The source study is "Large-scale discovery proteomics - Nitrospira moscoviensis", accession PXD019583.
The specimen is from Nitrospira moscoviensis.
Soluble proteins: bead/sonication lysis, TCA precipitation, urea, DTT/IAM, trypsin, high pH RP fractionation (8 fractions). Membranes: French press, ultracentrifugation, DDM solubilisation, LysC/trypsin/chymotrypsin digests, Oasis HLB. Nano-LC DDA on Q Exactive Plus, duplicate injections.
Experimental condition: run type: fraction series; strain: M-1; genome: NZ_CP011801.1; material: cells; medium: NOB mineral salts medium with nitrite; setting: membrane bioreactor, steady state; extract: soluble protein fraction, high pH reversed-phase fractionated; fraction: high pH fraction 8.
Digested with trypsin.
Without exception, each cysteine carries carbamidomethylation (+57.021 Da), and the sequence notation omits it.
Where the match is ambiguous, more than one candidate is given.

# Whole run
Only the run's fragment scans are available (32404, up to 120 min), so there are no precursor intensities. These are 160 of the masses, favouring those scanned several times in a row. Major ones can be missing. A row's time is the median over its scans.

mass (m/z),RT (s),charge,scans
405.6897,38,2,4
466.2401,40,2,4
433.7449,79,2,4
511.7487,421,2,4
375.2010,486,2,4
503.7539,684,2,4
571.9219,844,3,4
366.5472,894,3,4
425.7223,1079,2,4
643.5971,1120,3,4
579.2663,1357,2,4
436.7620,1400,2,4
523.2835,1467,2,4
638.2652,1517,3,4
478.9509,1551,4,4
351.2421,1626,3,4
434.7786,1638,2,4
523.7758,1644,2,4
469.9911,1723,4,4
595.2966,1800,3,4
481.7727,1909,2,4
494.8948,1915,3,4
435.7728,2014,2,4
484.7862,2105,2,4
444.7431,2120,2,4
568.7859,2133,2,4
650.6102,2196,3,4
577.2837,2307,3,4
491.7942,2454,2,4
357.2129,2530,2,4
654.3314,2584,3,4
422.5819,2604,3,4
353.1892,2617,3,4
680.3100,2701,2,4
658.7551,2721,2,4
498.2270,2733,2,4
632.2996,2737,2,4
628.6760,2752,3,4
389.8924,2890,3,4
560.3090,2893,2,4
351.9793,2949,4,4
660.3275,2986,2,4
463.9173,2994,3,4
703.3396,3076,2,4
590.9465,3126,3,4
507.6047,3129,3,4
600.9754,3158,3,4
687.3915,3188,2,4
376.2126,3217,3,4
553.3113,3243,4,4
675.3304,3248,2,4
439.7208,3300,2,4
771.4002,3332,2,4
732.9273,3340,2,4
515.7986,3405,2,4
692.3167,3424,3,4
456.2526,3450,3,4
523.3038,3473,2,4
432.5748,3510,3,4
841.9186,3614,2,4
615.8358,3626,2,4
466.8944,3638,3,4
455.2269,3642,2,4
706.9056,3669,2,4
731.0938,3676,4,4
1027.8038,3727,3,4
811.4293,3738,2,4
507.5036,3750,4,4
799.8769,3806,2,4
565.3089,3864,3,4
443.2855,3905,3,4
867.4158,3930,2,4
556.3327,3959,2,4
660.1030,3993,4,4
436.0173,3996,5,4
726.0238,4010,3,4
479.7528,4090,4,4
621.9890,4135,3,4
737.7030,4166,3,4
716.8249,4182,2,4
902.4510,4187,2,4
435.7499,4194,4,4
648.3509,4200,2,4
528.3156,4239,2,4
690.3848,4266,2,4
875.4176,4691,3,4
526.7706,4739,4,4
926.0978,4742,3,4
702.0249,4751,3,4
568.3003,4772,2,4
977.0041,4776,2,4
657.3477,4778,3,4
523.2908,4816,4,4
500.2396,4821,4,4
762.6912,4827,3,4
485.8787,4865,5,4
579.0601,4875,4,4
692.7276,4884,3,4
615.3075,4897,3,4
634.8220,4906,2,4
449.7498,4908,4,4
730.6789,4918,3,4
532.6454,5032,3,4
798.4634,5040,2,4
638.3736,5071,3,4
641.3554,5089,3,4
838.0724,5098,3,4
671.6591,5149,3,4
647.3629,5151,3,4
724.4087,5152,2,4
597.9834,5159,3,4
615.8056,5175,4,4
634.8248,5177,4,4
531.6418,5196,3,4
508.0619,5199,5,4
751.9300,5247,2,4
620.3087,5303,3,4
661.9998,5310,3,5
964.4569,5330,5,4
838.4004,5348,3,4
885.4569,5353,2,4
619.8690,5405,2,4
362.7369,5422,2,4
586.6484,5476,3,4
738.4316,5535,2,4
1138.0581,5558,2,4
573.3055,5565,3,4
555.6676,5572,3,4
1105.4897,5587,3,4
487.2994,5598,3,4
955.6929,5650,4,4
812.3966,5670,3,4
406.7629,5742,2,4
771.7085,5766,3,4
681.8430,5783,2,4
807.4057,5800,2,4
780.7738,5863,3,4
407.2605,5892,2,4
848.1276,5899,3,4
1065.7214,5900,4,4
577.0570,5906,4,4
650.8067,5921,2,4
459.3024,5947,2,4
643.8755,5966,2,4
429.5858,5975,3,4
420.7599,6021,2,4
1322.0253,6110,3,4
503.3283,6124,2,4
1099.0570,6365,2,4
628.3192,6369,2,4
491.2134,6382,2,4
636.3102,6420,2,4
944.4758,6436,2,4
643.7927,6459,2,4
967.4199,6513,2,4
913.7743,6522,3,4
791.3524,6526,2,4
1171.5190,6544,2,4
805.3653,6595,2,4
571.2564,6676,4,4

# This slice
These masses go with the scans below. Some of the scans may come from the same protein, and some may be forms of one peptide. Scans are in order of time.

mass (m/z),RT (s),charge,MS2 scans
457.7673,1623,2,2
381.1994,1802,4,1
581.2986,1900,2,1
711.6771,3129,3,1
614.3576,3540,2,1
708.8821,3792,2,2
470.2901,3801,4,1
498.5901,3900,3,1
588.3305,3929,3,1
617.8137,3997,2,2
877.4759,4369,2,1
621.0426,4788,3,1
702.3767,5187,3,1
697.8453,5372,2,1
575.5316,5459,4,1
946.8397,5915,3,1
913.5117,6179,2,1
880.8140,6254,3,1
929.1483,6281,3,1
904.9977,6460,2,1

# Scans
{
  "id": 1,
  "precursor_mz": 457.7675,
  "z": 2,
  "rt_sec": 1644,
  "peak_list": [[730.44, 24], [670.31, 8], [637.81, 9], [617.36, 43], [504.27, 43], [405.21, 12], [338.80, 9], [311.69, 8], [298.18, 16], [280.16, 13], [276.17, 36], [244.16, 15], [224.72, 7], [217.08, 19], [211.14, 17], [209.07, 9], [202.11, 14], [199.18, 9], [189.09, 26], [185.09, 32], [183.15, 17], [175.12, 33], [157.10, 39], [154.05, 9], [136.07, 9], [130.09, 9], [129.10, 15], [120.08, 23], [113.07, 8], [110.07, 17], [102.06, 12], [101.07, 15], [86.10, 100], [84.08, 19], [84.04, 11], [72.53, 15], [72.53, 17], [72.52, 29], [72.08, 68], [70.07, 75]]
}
Peaks accounted for: 70.07 is imm. P, 72.08 is imm. V, 84.04 is imm. E-H2O, 86.10 is imm. L/I, 102.06 is imm. E, 157.10 is a2, 175.12 is y1, 183.15 is internal-PL-CO, 185.09 is b2, 211.14 is internal-PL, 276.17 is y2, 280.16 is b3-H2O, 298.18 is b3, 405.21 is y3, 504.27 is y4, 617.36 is y5, 730.44 is y6
Suggested sequence: SPLIVETR (99%)
Protein: DNA mismatch repair protein MutS (mutS, A0A0K2GIR2)

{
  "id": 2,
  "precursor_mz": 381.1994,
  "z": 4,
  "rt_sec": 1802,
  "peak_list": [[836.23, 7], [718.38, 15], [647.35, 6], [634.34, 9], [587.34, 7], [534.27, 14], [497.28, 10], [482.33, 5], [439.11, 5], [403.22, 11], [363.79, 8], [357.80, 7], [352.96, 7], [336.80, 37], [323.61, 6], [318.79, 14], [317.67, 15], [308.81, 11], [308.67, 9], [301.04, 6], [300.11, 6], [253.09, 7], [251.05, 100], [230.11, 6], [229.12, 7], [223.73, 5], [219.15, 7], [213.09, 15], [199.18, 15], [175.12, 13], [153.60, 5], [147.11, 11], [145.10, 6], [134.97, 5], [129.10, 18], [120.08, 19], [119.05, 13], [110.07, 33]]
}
Peaks accounted for: 110.07 is imm. H, 120.08 is imm. F, 129.10 is y1-H2O, 147.11 is y1, 213.09 is b2-NH3, 230.11 is b2, 300.11 is b3-NH3, 317.67 is y6^2, 497.28 is y5, 634.34 is y6
Suggested sequence: QTSPDIVFHAAAHK (90%)
Protein: Putative polysaccharide biosynthesis protein EpsC (epsC, A0A0K2GFY8)

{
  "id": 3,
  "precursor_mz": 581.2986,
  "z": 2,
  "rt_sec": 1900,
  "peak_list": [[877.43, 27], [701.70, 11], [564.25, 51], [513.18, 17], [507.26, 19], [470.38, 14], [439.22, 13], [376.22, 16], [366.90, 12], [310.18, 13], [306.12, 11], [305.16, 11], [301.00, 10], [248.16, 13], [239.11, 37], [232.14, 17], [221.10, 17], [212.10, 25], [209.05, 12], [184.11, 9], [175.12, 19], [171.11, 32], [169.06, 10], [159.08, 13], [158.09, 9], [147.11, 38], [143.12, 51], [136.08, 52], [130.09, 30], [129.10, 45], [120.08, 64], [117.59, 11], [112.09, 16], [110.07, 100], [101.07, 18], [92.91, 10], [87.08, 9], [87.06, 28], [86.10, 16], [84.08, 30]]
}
Peaks accounted for: 84.08 is imm. K-NH3, 87.06 is imm. N, 129.10 is y1-H2O, 130.09 is y1-NH3, 143.12 is a2, 147.11 is y1, 171.11 is b2, 248.16 is y2, 376.22 is y4, 439.22 is y9^2, 507.26 is y5, 877.43 is y9
Suggested sequence: AVNPSSVMGATK (99%)
Protein: Putative polysaccharide biosynthesis protein EpsC (epsC, A0A0K2GFY8)

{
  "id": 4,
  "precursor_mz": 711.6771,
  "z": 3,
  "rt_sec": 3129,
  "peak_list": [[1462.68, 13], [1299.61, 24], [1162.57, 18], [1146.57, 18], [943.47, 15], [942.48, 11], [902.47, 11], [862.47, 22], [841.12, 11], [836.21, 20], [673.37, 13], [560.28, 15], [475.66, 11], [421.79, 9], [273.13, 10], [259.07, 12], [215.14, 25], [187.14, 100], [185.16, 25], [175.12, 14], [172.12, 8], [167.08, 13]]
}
Peaks accounted for: 175.12 is y1, 187.14 is a2, 215.14 is b2, 560.28 is y4, 673.37 is y5, 902.47 is y7, 1162.57 is y9, 1299.61 is y10, 1462.68 is y11
Suggested sequence: TLFATHYHEMTQLEQQR (99%)
Protein: DNA mismatch repair protein MutS (mutS, A0A0K2GIR2)

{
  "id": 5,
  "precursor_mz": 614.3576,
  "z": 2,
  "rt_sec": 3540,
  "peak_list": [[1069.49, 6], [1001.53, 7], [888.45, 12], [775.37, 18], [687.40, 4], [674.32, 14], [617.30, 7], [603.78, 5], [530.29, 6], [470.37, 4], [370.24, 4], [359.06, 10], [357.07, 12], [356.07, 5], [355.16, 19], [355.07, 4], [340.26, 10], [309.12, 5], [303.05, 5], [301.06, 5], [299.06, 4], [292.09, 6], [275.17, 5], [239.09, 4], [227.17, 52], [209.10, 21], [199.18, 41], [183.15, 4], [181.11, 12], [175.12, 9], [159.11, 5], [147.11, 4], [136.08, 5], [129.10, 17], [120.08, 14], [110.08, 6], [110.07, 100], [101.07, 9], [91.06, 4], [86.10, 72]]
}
Peaks accounted for: 86.10 is imm. L/I, 129.10 is y1-H2O, 147.11 is y1, 199.18 is a2, 227.17 is b2, 275.17 is y3, 340.26 is b3, 617.30 is y6, 674.32 is y7, 775.37 is y8, 888.45 is y9, 1001.53 is y10
Suggested sequence: LLILTGPNMAGK (99%)
Protein: DNA mismatch repair protein MutS (mutS, A0A0K2GIR2)

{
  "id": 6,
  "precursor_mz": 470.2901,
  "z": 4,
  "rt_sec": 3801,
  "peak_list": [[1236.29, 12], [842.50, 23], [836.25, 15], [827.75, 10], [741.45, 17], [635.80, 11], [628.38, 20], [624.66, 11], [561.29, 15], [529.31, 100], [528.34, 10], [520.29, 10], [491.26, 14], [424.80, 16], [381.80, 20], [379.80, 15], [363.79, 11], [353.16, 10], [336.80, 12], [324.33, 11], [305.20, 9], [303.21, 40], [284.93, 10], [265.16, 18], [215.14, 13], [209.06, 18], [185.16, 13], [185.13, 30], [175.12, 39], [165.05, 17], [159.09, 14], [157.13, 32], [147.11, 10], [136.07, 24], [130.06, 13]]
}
Peaks accounted for: 157.13 is a2, 175.12 is y1, 185.13 is b2, 215.14 is internal-TL, 265.16 is y4^2, 303.21 is y2, 529.31 is y4, 628.38 is y5, 741.45 is y6, 842.50 is y7
Suggested sequence: LALSVKPDLVTLVPEKR (90%)
Protein: Pyridoxine 5'-phosphate synthase (pdxJ, A0A0K2GIY9)

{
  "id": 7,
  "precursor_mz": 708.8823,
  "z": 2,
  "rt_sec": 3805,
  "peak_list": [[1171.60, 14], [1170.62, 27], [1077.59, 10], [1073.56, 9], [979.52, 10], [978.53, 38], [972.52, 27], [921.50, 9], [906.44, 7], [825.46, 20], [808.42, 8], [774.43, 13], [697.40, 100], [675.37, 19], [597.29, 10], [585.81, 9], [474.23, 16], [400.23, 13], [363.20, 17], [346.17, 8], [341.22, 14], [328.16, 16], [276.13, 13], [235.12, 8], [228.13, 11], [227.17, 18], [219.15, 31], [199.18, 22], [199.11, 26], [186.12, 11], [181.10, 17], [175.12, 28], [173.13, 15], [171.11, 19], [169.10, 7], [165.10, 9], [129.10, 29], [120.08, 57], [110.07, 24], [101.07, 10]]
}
Peaks accounted for: 101.07 is imm. Q, 120.08 is imm. F, 171.11 is internal-PT-CO, 175.12 is y1, 181.10 is internal-PT-H2O, 199.11 is internal-PT, 219.15 is a2, 276.13 is internal-FQ, 328.16 is internal-PTF-H2O, 346.17 is internal-PTF, 400.23 is y3, 474.23 is internal-PTFQ, 585.81 is y10^2, 697.40 is y6, 808.42 is y7-NH3, 825.46 is y7, 972.52 is y8, 1073.56 is y9, 1170.62 is y10
Suggested sequence: FVPTFQPSLPQR (99%)
Protein: Putative polysaccharide biosynthesis protein EpsC (epsC, A0A0K2GFY8)

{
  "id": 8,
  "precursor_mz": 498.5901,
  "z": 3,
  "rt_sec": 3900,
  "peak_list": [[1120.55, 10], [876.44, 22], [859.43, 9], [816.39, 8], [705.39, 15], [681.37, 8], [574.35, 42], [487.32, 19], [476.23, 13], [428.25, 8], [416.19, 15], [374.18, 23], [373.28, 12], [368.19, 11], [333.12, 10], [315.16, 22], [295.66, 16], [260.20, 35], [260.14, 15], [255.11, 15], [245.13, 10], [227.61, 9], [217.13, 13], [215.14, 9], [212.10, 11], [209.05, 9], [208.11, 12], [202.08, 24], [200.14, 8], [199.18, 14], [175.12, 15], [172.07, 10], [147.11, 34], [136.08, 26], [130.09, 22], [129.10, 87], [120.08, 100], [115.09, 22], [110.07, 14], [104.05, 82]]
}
Peaks accounted for: 104.05 is imm. M, 120.08 is imm. F, 129.10 is y1-H2O, 130.09 is y1-NH3, 147.11 is y1, 172.07 is internal-GN, 202.08 is internal-SN, 212.10 is internal-NP, 217.13 is internal-PF-CO, 227.61 is b4-NH3^2, 245.13 is internal-PF, 260.14 is b2, 260.20 is y2, 315.16 is internal-SNI, 333.12 is internal-NMS, 373.28 is y3, 374.18 is b3, 416.19 is internal-NPFG, 428.25 is internal-SNIL, 487.32 is y4, 574.35 is y5, 705.39 is y6, 859.43 is y8-NH3
Suggested sequence: MKNPFGNMSNILK (99%)
Protein: Nucleoid-associated protein NITMOv2_0205 (ybaB, A0A0K2G6T8)

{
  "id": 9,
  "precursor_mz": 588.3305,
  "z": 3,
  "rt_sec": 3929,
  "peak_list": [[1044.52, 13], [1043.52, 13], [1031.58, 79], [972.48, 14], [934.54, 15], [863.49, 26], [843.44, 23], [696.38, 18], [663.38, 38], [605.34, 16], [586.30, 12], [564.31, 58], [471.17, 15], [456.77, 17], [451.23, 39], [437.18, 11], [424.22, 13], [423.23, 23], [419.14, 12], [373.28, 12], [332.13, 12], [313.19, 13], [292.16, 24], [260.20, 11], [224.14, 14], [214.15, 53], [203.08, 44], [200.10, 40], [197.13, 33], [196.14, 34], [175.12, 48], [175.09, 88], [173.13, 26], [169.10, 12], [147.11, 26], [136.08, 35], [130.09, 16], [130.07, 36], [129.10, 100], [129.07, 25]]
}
Peaks accounted for: 136.08 is imm. Y, 169.10 is internal-PA, 175.12 is y1, 200.10 is internal-AQ, 214.15 is a2, 224.14 is b2-H2O, 292.16 is internal-YK, 313.19 is b3, 423.23 is b4-H2O, 424.22 is b4-NH3, 451.23 is y3, 564.31 is y4, 586.30 is b5-H2O, 663.38 is y5, 863.49 is y7, 934.54 is y8, 1031.58 is y9
Suggested sequence: QIAQYKPASLVLFER (99%)
Protein: Putative polysaccharide biosynthesis protein EpsC (epsC, A0A0K2GFY8)
Probable second peptide in the scan: MAEFCYLIK, charge 2, m/z 587.78; its peaks: 147.11 is y1, 203.08 is b2, 260.20 is y2, 332.13 is b3, 373.28 is y3, 696.38 is y5, 843.44 is y6, 972.48 is y7, 1043.52 is y8

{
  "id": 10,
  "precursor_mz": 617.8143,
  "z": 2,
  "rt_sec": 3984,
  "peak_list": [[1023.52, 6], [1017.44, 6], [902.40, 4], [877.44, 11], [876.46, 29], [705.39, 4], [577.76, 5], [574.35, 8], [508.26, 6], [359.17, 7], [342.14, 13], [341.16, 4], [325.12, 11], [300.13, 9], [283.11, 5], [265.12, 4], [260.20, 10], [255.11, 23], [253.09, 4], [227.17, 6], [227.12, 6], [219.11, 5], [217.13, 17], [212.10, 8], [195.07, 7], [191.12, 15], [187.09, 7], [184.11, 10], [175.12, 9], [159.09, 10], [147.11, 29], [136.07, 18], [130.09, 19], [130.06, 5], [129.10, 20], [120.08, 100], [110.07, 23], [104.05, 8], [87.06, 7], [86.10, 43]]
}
Against scan 8, the neutral mass is about 259.13 Da lighter. Shared peaks include scan 8's y1, y2, y5 and y6.
Peaks accounted for: 86.10 is imm. L/I, 87.06 is a1, 104.05 is imm. M, 120.08 is imm. F, 129.10 is y1-H2O, 130.09 is y1-NH3, 147.11 is y1, 184.11 is a2, 195.07 is b2-NH3, 212.10 is b2, 227.17 is internal-IL, 260.20 is y2, 341.16 is b3-H2O, 342.14 is b3-NH3, 359.17 is b3, 574.35 is y5, 705.39 is y6, 876.46 is y8, 1023.52 is y9
Suggested sequence: NPFGNMSNILK (99%)
Protein: Nucleoid-associated protein NITMOv2_0205 (ybaB, A0A0K2G6T8)

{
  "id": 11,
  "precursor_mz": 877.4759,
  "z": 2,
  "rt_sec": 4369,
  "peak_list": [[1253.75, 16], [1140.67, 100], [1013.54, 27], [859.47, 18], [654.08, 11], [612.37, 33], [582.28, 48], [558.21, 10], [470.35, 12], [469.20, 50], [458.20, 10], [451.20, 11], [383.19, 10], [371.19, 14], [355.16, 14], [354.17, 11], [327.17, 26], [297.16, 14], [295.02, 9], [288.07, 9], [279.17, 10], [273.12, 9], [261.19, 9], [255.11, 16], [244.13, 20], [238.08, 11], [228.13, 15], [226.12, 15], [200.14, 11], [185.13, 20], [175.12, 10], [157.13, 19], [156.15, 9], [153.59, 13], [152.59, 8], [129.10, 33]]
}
Peaks accounted for: none
Suggested sequence: no confident match

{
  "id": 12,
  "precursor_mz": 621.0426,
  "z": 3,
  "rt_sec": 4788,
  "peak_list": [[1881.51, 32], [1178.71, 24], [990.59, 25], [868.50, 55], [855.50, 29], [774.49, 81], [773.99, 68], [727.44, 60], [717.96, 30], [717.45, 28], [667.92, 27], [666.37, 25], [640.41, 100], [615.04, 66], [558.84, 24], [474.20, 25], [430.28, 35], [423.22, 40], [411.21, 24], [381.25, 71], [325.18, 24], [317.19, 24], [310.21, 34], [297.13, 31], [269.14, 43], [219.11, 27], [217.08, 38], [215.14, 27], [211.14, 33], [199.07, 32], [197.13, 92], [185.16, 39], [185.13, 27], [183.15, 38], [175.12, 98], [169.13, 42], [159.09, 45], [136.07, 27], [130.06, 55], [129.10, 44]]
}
Peaks accounted for: 159.09 is imm. W, 175.12 is y1, 183.15 is internal-PL-CO, 185.13 is internal-IA, 211.14 is internal-PL, 297.13 is b2-H2O, 317.19 is y3, 411.21 is b3-NH3, 430.28 is y4, 558.84 is b9-H2O^2, 615.04 is parent-H2O^3, 640.41 is y6, 666.37 is b5-NH3, 667.92 is y12^2, 717.45 is y13^2, 717.96 is y13^2 iso1, 727.44 is y7, 773.99 is y14^2, 774.49 is y14^2 iso1, 855.50 is y8, 1178.71 is y11
Suggested sequence: QWLVRPLIQSPLIAAR (99%)
Protein: DNA mismatch repair protein MutS (mutS, A0A0K2GIR2)

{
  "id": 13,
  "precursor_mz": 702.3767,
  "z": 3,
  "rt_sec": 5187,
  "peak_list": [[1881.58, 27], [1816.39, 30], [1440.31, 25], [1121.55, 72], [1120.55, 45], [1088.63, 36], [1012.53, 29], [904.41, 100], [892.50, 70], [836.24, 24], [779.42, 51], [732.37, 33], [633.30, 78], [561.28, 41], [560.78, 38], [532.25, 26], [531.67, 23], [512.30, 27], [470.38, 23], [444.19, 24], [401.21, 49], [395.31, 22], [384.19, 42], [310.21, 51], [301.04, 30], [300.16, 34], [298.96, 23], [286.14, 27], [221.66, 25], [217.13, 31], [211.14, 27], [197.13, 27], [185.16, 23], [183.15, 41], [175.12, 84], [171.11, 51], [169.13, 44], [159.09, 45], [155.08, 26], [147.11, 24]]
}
Peaks accounted for: 175.12 is y1, 286.14 is internal-IGD, 310.21 is internal-VLP, 384.19 is y3-NH3, 401.21 is y3, 444.19 is y8-NH3^2, 532.25 is y4, 633.30 is y5, 732.37 is y6, 779.42 is b8, 892.50 is b9, 904.41 is y8, 1088.63 is b11
Suggested sequence: AAFPHVGVLPVIGDVTMPER (90%)
Protein: Putative polysaccharide biosynthesis protein EpsC (epsC, A0A0K2GFY8)

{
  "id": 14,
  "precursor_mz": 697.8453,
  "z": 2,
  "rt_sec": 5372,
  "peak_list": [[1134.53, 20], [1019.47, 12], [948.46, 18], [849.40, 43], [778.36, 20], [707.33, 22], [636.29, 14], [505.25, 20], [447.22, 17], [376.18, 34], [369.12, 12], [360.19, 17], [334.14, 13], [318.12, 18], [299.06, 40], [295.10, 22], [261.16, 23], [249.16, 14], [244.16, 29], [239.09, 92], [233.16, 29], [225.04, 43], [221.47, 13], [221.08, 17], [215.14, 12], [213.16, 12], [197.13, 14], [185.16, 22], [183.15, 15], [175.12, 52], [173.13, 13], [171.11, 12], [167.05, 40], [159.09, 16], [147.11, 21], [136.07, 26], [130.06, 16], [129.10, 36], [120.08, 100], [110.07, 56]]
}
Peaks accounted for: 120.08 is imm. F, 171.11 is internal-AV, 175.12 is y1, 233.16 is a2, 261.16 is b2, 318.12 is y2-NH3, 334.14 is internal-FDA, 376.18 is b3, 447.22 is b4, 505.25 is y4, 636.29 is y5, 707.33 is y6, 778.36 is y7, 849.40 is y8, 948.46 is y9, 1134.53 is y11
Suggested sequence: LFDAVAAAMGICR (99%)
Protein: Carbamoyltransferase (hypF, A0A088NA18)

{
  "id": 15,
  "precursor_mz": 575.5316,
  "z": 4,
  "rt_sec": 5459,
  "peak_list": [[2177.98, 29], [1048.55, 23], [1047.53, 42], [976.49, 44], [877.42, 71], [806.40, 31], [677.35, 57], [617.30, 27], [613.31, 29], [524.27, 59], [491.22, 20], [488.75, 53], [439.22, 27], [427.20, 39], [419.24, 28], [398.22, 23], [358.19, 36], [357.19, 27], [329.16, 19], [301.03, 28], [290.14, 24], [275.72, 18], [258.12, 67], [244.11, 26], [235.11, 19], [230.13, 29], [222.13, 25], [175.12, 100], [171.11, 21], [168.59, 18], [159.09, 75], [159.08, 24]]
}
Peaks accounted for: 159.08 is b2, 159.09 is imm. W, 171.11 is internal-GL, 175.12 is y1, 230.13 is internal-AW-CO, 258.12 is internal-AW, 290.14 is y2, 329.16 is internal-AWA, 357.19 is internal-WAV, 427.20 is y3, 439.22 is y7^2, 488.75 is y8^2, 524.27 is y9^2, 617.30 is y10^2, 677.35 is y5, 806.40 is y6, 877.42 is y7, 976.49 is y8, 1047.53 is y9
Suggested sequence: GTSTYDGLSIAWAVAEHIHDR (99%)
Protein: DNA mismatch repair protein MutS (mutS, A0A0K2GIR2)

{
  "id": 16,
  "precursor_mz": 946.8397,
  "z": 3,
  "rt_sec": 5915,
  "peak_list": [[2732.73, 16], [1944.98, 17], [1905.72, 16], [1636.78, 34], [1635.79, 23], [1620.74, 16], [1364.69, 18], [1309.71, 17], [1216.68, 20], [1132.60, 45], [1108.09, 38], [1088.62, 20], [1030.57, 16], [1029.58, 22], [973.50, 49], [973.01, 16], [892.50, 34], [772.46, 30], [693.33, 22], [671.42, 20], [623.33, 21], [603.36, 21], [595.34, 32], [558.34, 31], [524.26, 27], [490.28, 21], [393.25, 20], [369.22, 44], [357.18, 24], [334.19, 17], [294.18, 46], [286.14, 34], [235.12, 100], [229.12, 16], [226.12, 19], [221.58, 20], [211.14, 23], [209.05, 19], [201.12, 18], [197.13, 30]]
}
Peaks accounted for: 197.13 is y3^2, 286.14 is internal-IGD, 294.18 is y2, 334.19 is internal-PHV, 393.25 is y3, 490.28 is internal-PHVGV, 524.26 is b5, 595.34 is a6, 603.36 is internal-PHVGVL, 623.33 is b6, 892.50 is b9, 973.01 is y17^2, 973.50 is y17^2 iso1, 1088.62 is b11, 1132.60 is y9, 1364.69 is y11, 1635.79 is y14, 1636.78 is y14 iso1, 1944.98 is y17
Suggested sequence: AAFPHVGVLPVIGDVTMPERVEEVFK with an M+2 precursor (90%)
Protein: Putative polysaccharide biosynthesis protein EpsC (epsC, A0A0K2GFY8)

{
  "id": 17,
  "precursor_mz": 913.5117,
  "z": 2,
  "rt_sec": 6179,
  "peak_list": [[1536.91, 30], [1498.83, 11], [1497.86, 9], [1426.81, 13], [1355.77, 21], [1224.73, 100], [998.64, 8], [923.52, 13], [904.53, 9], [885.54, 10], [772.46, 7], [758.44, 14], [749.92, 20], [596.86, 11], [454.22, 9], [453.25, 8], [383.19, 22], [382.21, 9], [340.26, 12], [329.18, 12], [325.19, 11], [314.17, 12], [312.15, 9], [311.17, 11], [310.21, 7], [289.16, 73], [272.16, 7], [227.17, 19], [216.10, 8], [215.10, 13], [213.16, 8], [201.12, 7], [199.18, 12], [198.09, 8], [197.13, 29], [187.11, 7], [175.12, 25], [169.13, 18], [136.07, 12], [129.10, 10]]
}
Peaks accounted for: 175.12 is y1, 198.09 is b2-H2O, 199.18 is internal-IL-CO, 201.12 is internal-SL, 216.10 is b2, 227.17 is internal-IL, 272.16 is internal-SLA, 311.17 is b3-H2O, 312.15 is b3-NH3, 329.18 is b3, 382.21 is b4-H2O, 383.19 is b4-NH3, 453.25 is b5-H2O, 454.22 is b5-NH3, 772.46 is y7, 885.54 is y8, 998.64 is y9, 1224.73 is y11, 1355.77 is y12, 1426.81 is y13, 1497.86 is y14
Suggested sequence: QSLAAMPEILAQLTALR (99%)
Protein: DNA mismatch repair protein MutS (mutS, A0A0K2GIR2)

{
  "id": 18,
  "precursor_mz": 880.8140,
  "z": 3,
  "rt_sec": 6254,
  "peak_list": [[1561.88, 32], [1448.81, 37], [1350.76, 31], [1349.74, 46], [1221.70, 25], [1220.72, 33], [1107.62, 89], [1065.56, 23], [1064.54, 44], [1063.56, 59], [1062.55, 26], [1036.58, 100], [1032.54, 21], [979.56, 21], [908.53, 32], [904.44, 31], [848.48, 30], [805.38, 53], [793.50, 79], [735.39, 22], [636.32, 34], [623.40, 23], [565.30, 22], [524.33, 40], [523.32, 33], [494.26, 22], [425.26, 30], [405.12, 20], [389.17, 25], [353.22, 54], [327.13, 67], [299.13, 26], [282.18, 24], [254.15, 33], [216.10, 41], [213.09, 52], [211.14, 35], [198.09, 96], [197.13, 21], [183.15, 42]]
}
Peaks accounted for: 183.15 is internal-PL-CO, 198.09 is b3-H2O, 211.14 is internal-PL, 213.09 is internal-PD, 216.10 is b3, 254.15 is y4-NH3^2, 282.18 is internal-PLA, 327.13 is b4-H2O, 353.22 is internal-PLAA, 425.26 is y3, 494.26 is internal-PDPLA, 523.32 is internal-PLAAAV, 524.33 is y4, 565.30 is internal-PDPLAA, 623.40 is y5, 793.50 is y7, 908.53 is y8, 979.56 is y9, 1036.58 is y10, 1107.62 is y11, 1220.72 is y12, 1349.74 is y13, 1448.81 is y14, 1561.88 is y15
Suggested sequence: GGTEPDPLAAAVLVELAGADGLVVHLR (99%)
Protein: Pyridoxine 5'-phosphate synthase (pdxJ, A0A0K2GIY9)

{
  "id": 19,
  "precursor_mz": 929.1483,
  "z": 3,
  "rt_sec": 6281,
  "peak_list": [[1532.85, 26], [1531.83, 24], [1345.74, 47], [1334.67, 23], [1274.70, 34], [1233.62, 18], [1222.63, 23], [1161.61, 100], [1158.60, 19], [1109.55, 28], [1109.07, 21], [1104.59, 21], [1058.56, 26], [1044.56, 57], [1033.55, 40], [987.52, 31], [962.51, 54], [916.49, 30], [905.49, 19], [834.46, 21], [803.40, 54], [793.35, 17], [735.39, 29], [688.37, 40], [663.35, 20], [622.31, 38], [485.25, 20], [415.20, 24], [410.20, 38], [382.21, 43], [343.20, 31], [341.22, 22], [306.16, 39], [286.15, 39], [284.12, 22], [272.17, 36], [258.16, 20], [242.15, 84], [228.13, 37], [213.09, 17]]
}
Peaks accounted for: 213.09 is internal-PD, 228.13 is internal-GAV, 242.15 is b2, 284.12 is internal-PDA, 341.22 is internal-VALG, 343.20 is b3, 485.25 is y3, 622.31 is y4, 735.39 is y5, 834.46 is y6, 905.49 is y7, 962.51 is y8, 1033.55 is y9, 1104.59 is y10, 1161.61 is y11, 1274.70 is y12, 1345.74 is y13, 1531.83 is y15
Suggested sequence: LQTPDALGCQGLSVALGAAGAVLHYFR (99%)
Protein: DNA mismatch repair protein MutS (mutS, A0A0K2GIR2)

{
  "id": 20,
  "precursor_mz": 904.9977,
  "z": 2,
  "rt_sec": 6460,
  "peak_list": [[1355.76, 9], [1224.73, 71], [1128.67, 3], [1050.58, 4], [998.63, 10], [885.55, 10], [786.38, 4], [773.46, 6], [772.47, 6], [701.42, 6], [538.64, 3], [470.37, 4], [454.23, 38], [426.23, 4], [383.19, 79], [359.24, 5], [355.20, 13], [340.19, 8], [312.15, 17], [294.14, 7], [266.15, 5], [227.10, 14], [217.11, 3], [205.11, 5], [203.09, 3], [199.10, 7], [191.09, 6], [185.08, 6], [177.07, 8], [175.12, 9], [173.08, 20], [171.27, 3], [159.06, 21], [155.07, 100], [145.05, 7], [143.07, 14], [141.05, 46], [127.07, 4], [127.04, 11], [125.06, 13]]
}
Against scan 17, the neutral mass is about 17.03 Da lighter. Recurring here: scan 17's y1, y7, y8, y9, y11 and y12. Shifted by that mass: scan 17's b3 to 312.15.
Peaks accounted for: 175.12 is y1, 227.10 is internal-PE, 294.14 is b3-H2O, 312.15 is b3, 340.19 is internal-PEI, 355.20 is a4, 359.24 is y3, 383.19 is b4, 426.23 is a5, 454.23 is b5, 701.42 is y6, 772.47 is y7, 885.55 is y8, 998.63 is y9, 1224.73 is y11, 1355.76 is y12
Suggested sequence: (-17.03)-QSLAAMPEILAQLTALR (99%)
Protein: DNA mismatch repair protein MutS (mutS, A0A0K2GIR2)

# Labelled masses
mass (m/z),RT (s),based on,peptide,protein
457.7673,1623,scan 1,SPLIVETR,mutS
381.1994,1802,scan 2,QTSPDIVFHAAAHK,epsC
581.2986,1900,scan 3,AVNPSSVMGATK,epsC
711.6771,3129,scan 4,TLFATHYHEMTQLEQQR,mutS
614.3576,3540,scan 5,LLILTGPNMAGK,mutS
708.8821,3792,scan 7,FVPTFQPSLPQR,epsC
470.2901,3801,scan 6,LALSVKPDLVTLVPEKR,pdxJ
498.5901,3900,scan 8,MKNPFGNMSNILK,ybaB
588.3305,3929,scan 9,QIAQYKPASLVLFER,epsC
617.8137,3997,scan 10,NPFGNMSNILK,ybaB
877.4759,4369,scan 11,unknown,-
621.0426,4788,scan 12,QWLVRPLIQSPLIAAR,mutS
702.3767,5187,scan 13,AAFPHVGVLPVIGDVTMPER,epsC
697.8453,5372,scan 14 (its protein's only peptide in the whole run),LFDAVAAAMGICR,hypF (rests on one peptide)
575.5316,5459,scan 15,GTSTYDGLSIAWAVAEHIHDR,mutS
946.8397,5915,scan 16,AAFPHVGVLPVIGDVTMPERVEEVFK with an M+2 precursor,epsC
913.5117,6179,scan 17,QSLAAMPEILAQLTALR,mutS
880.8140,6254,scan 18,GGTEPDPLAAAVLVELAGADGLVVHLR,pdxJ
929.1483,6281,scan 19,LQTPDALGCQGLSVALGAAGAVLHYFR,mutS
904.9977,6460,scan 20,(-17.03)-QSLAAMPEILAQLTALR,mutS

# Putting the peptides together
- Scans 1, 4, 5, 12, 15, 17, 19 and 20: 7 peptides of DNA mismatch repair protein MutS (mutS, A0A0K2GIR2). These scans cover residues 227-253, 324-339, 388-412, 629-640, 718-738 and 745-761 of its 884 residues.
- Scans 2, 3, 7, 9, 13 and 16: 6 peptides of Putative polysaccharide biosynthesis protein EpsC (epsC, A0A0K2GFY8). These scans cover residues 318-332, 346-385, 428-439 and 620-631 of its 633 residues.
- Scans 6 and 18: 2 peptides of Pyridoxine 5'-phosphate synthase (pdxJ, A0A0K2GIY9). These scans cover residues 19-45 and 80-96 of its 237 residues.
- Scans 8 and 10: 2 peptides of Nucleoid-associated protein NITMOv2_0205 (ybaB, A0A0K2G6T8). These scans cover residues 1-13 of its 107 residues.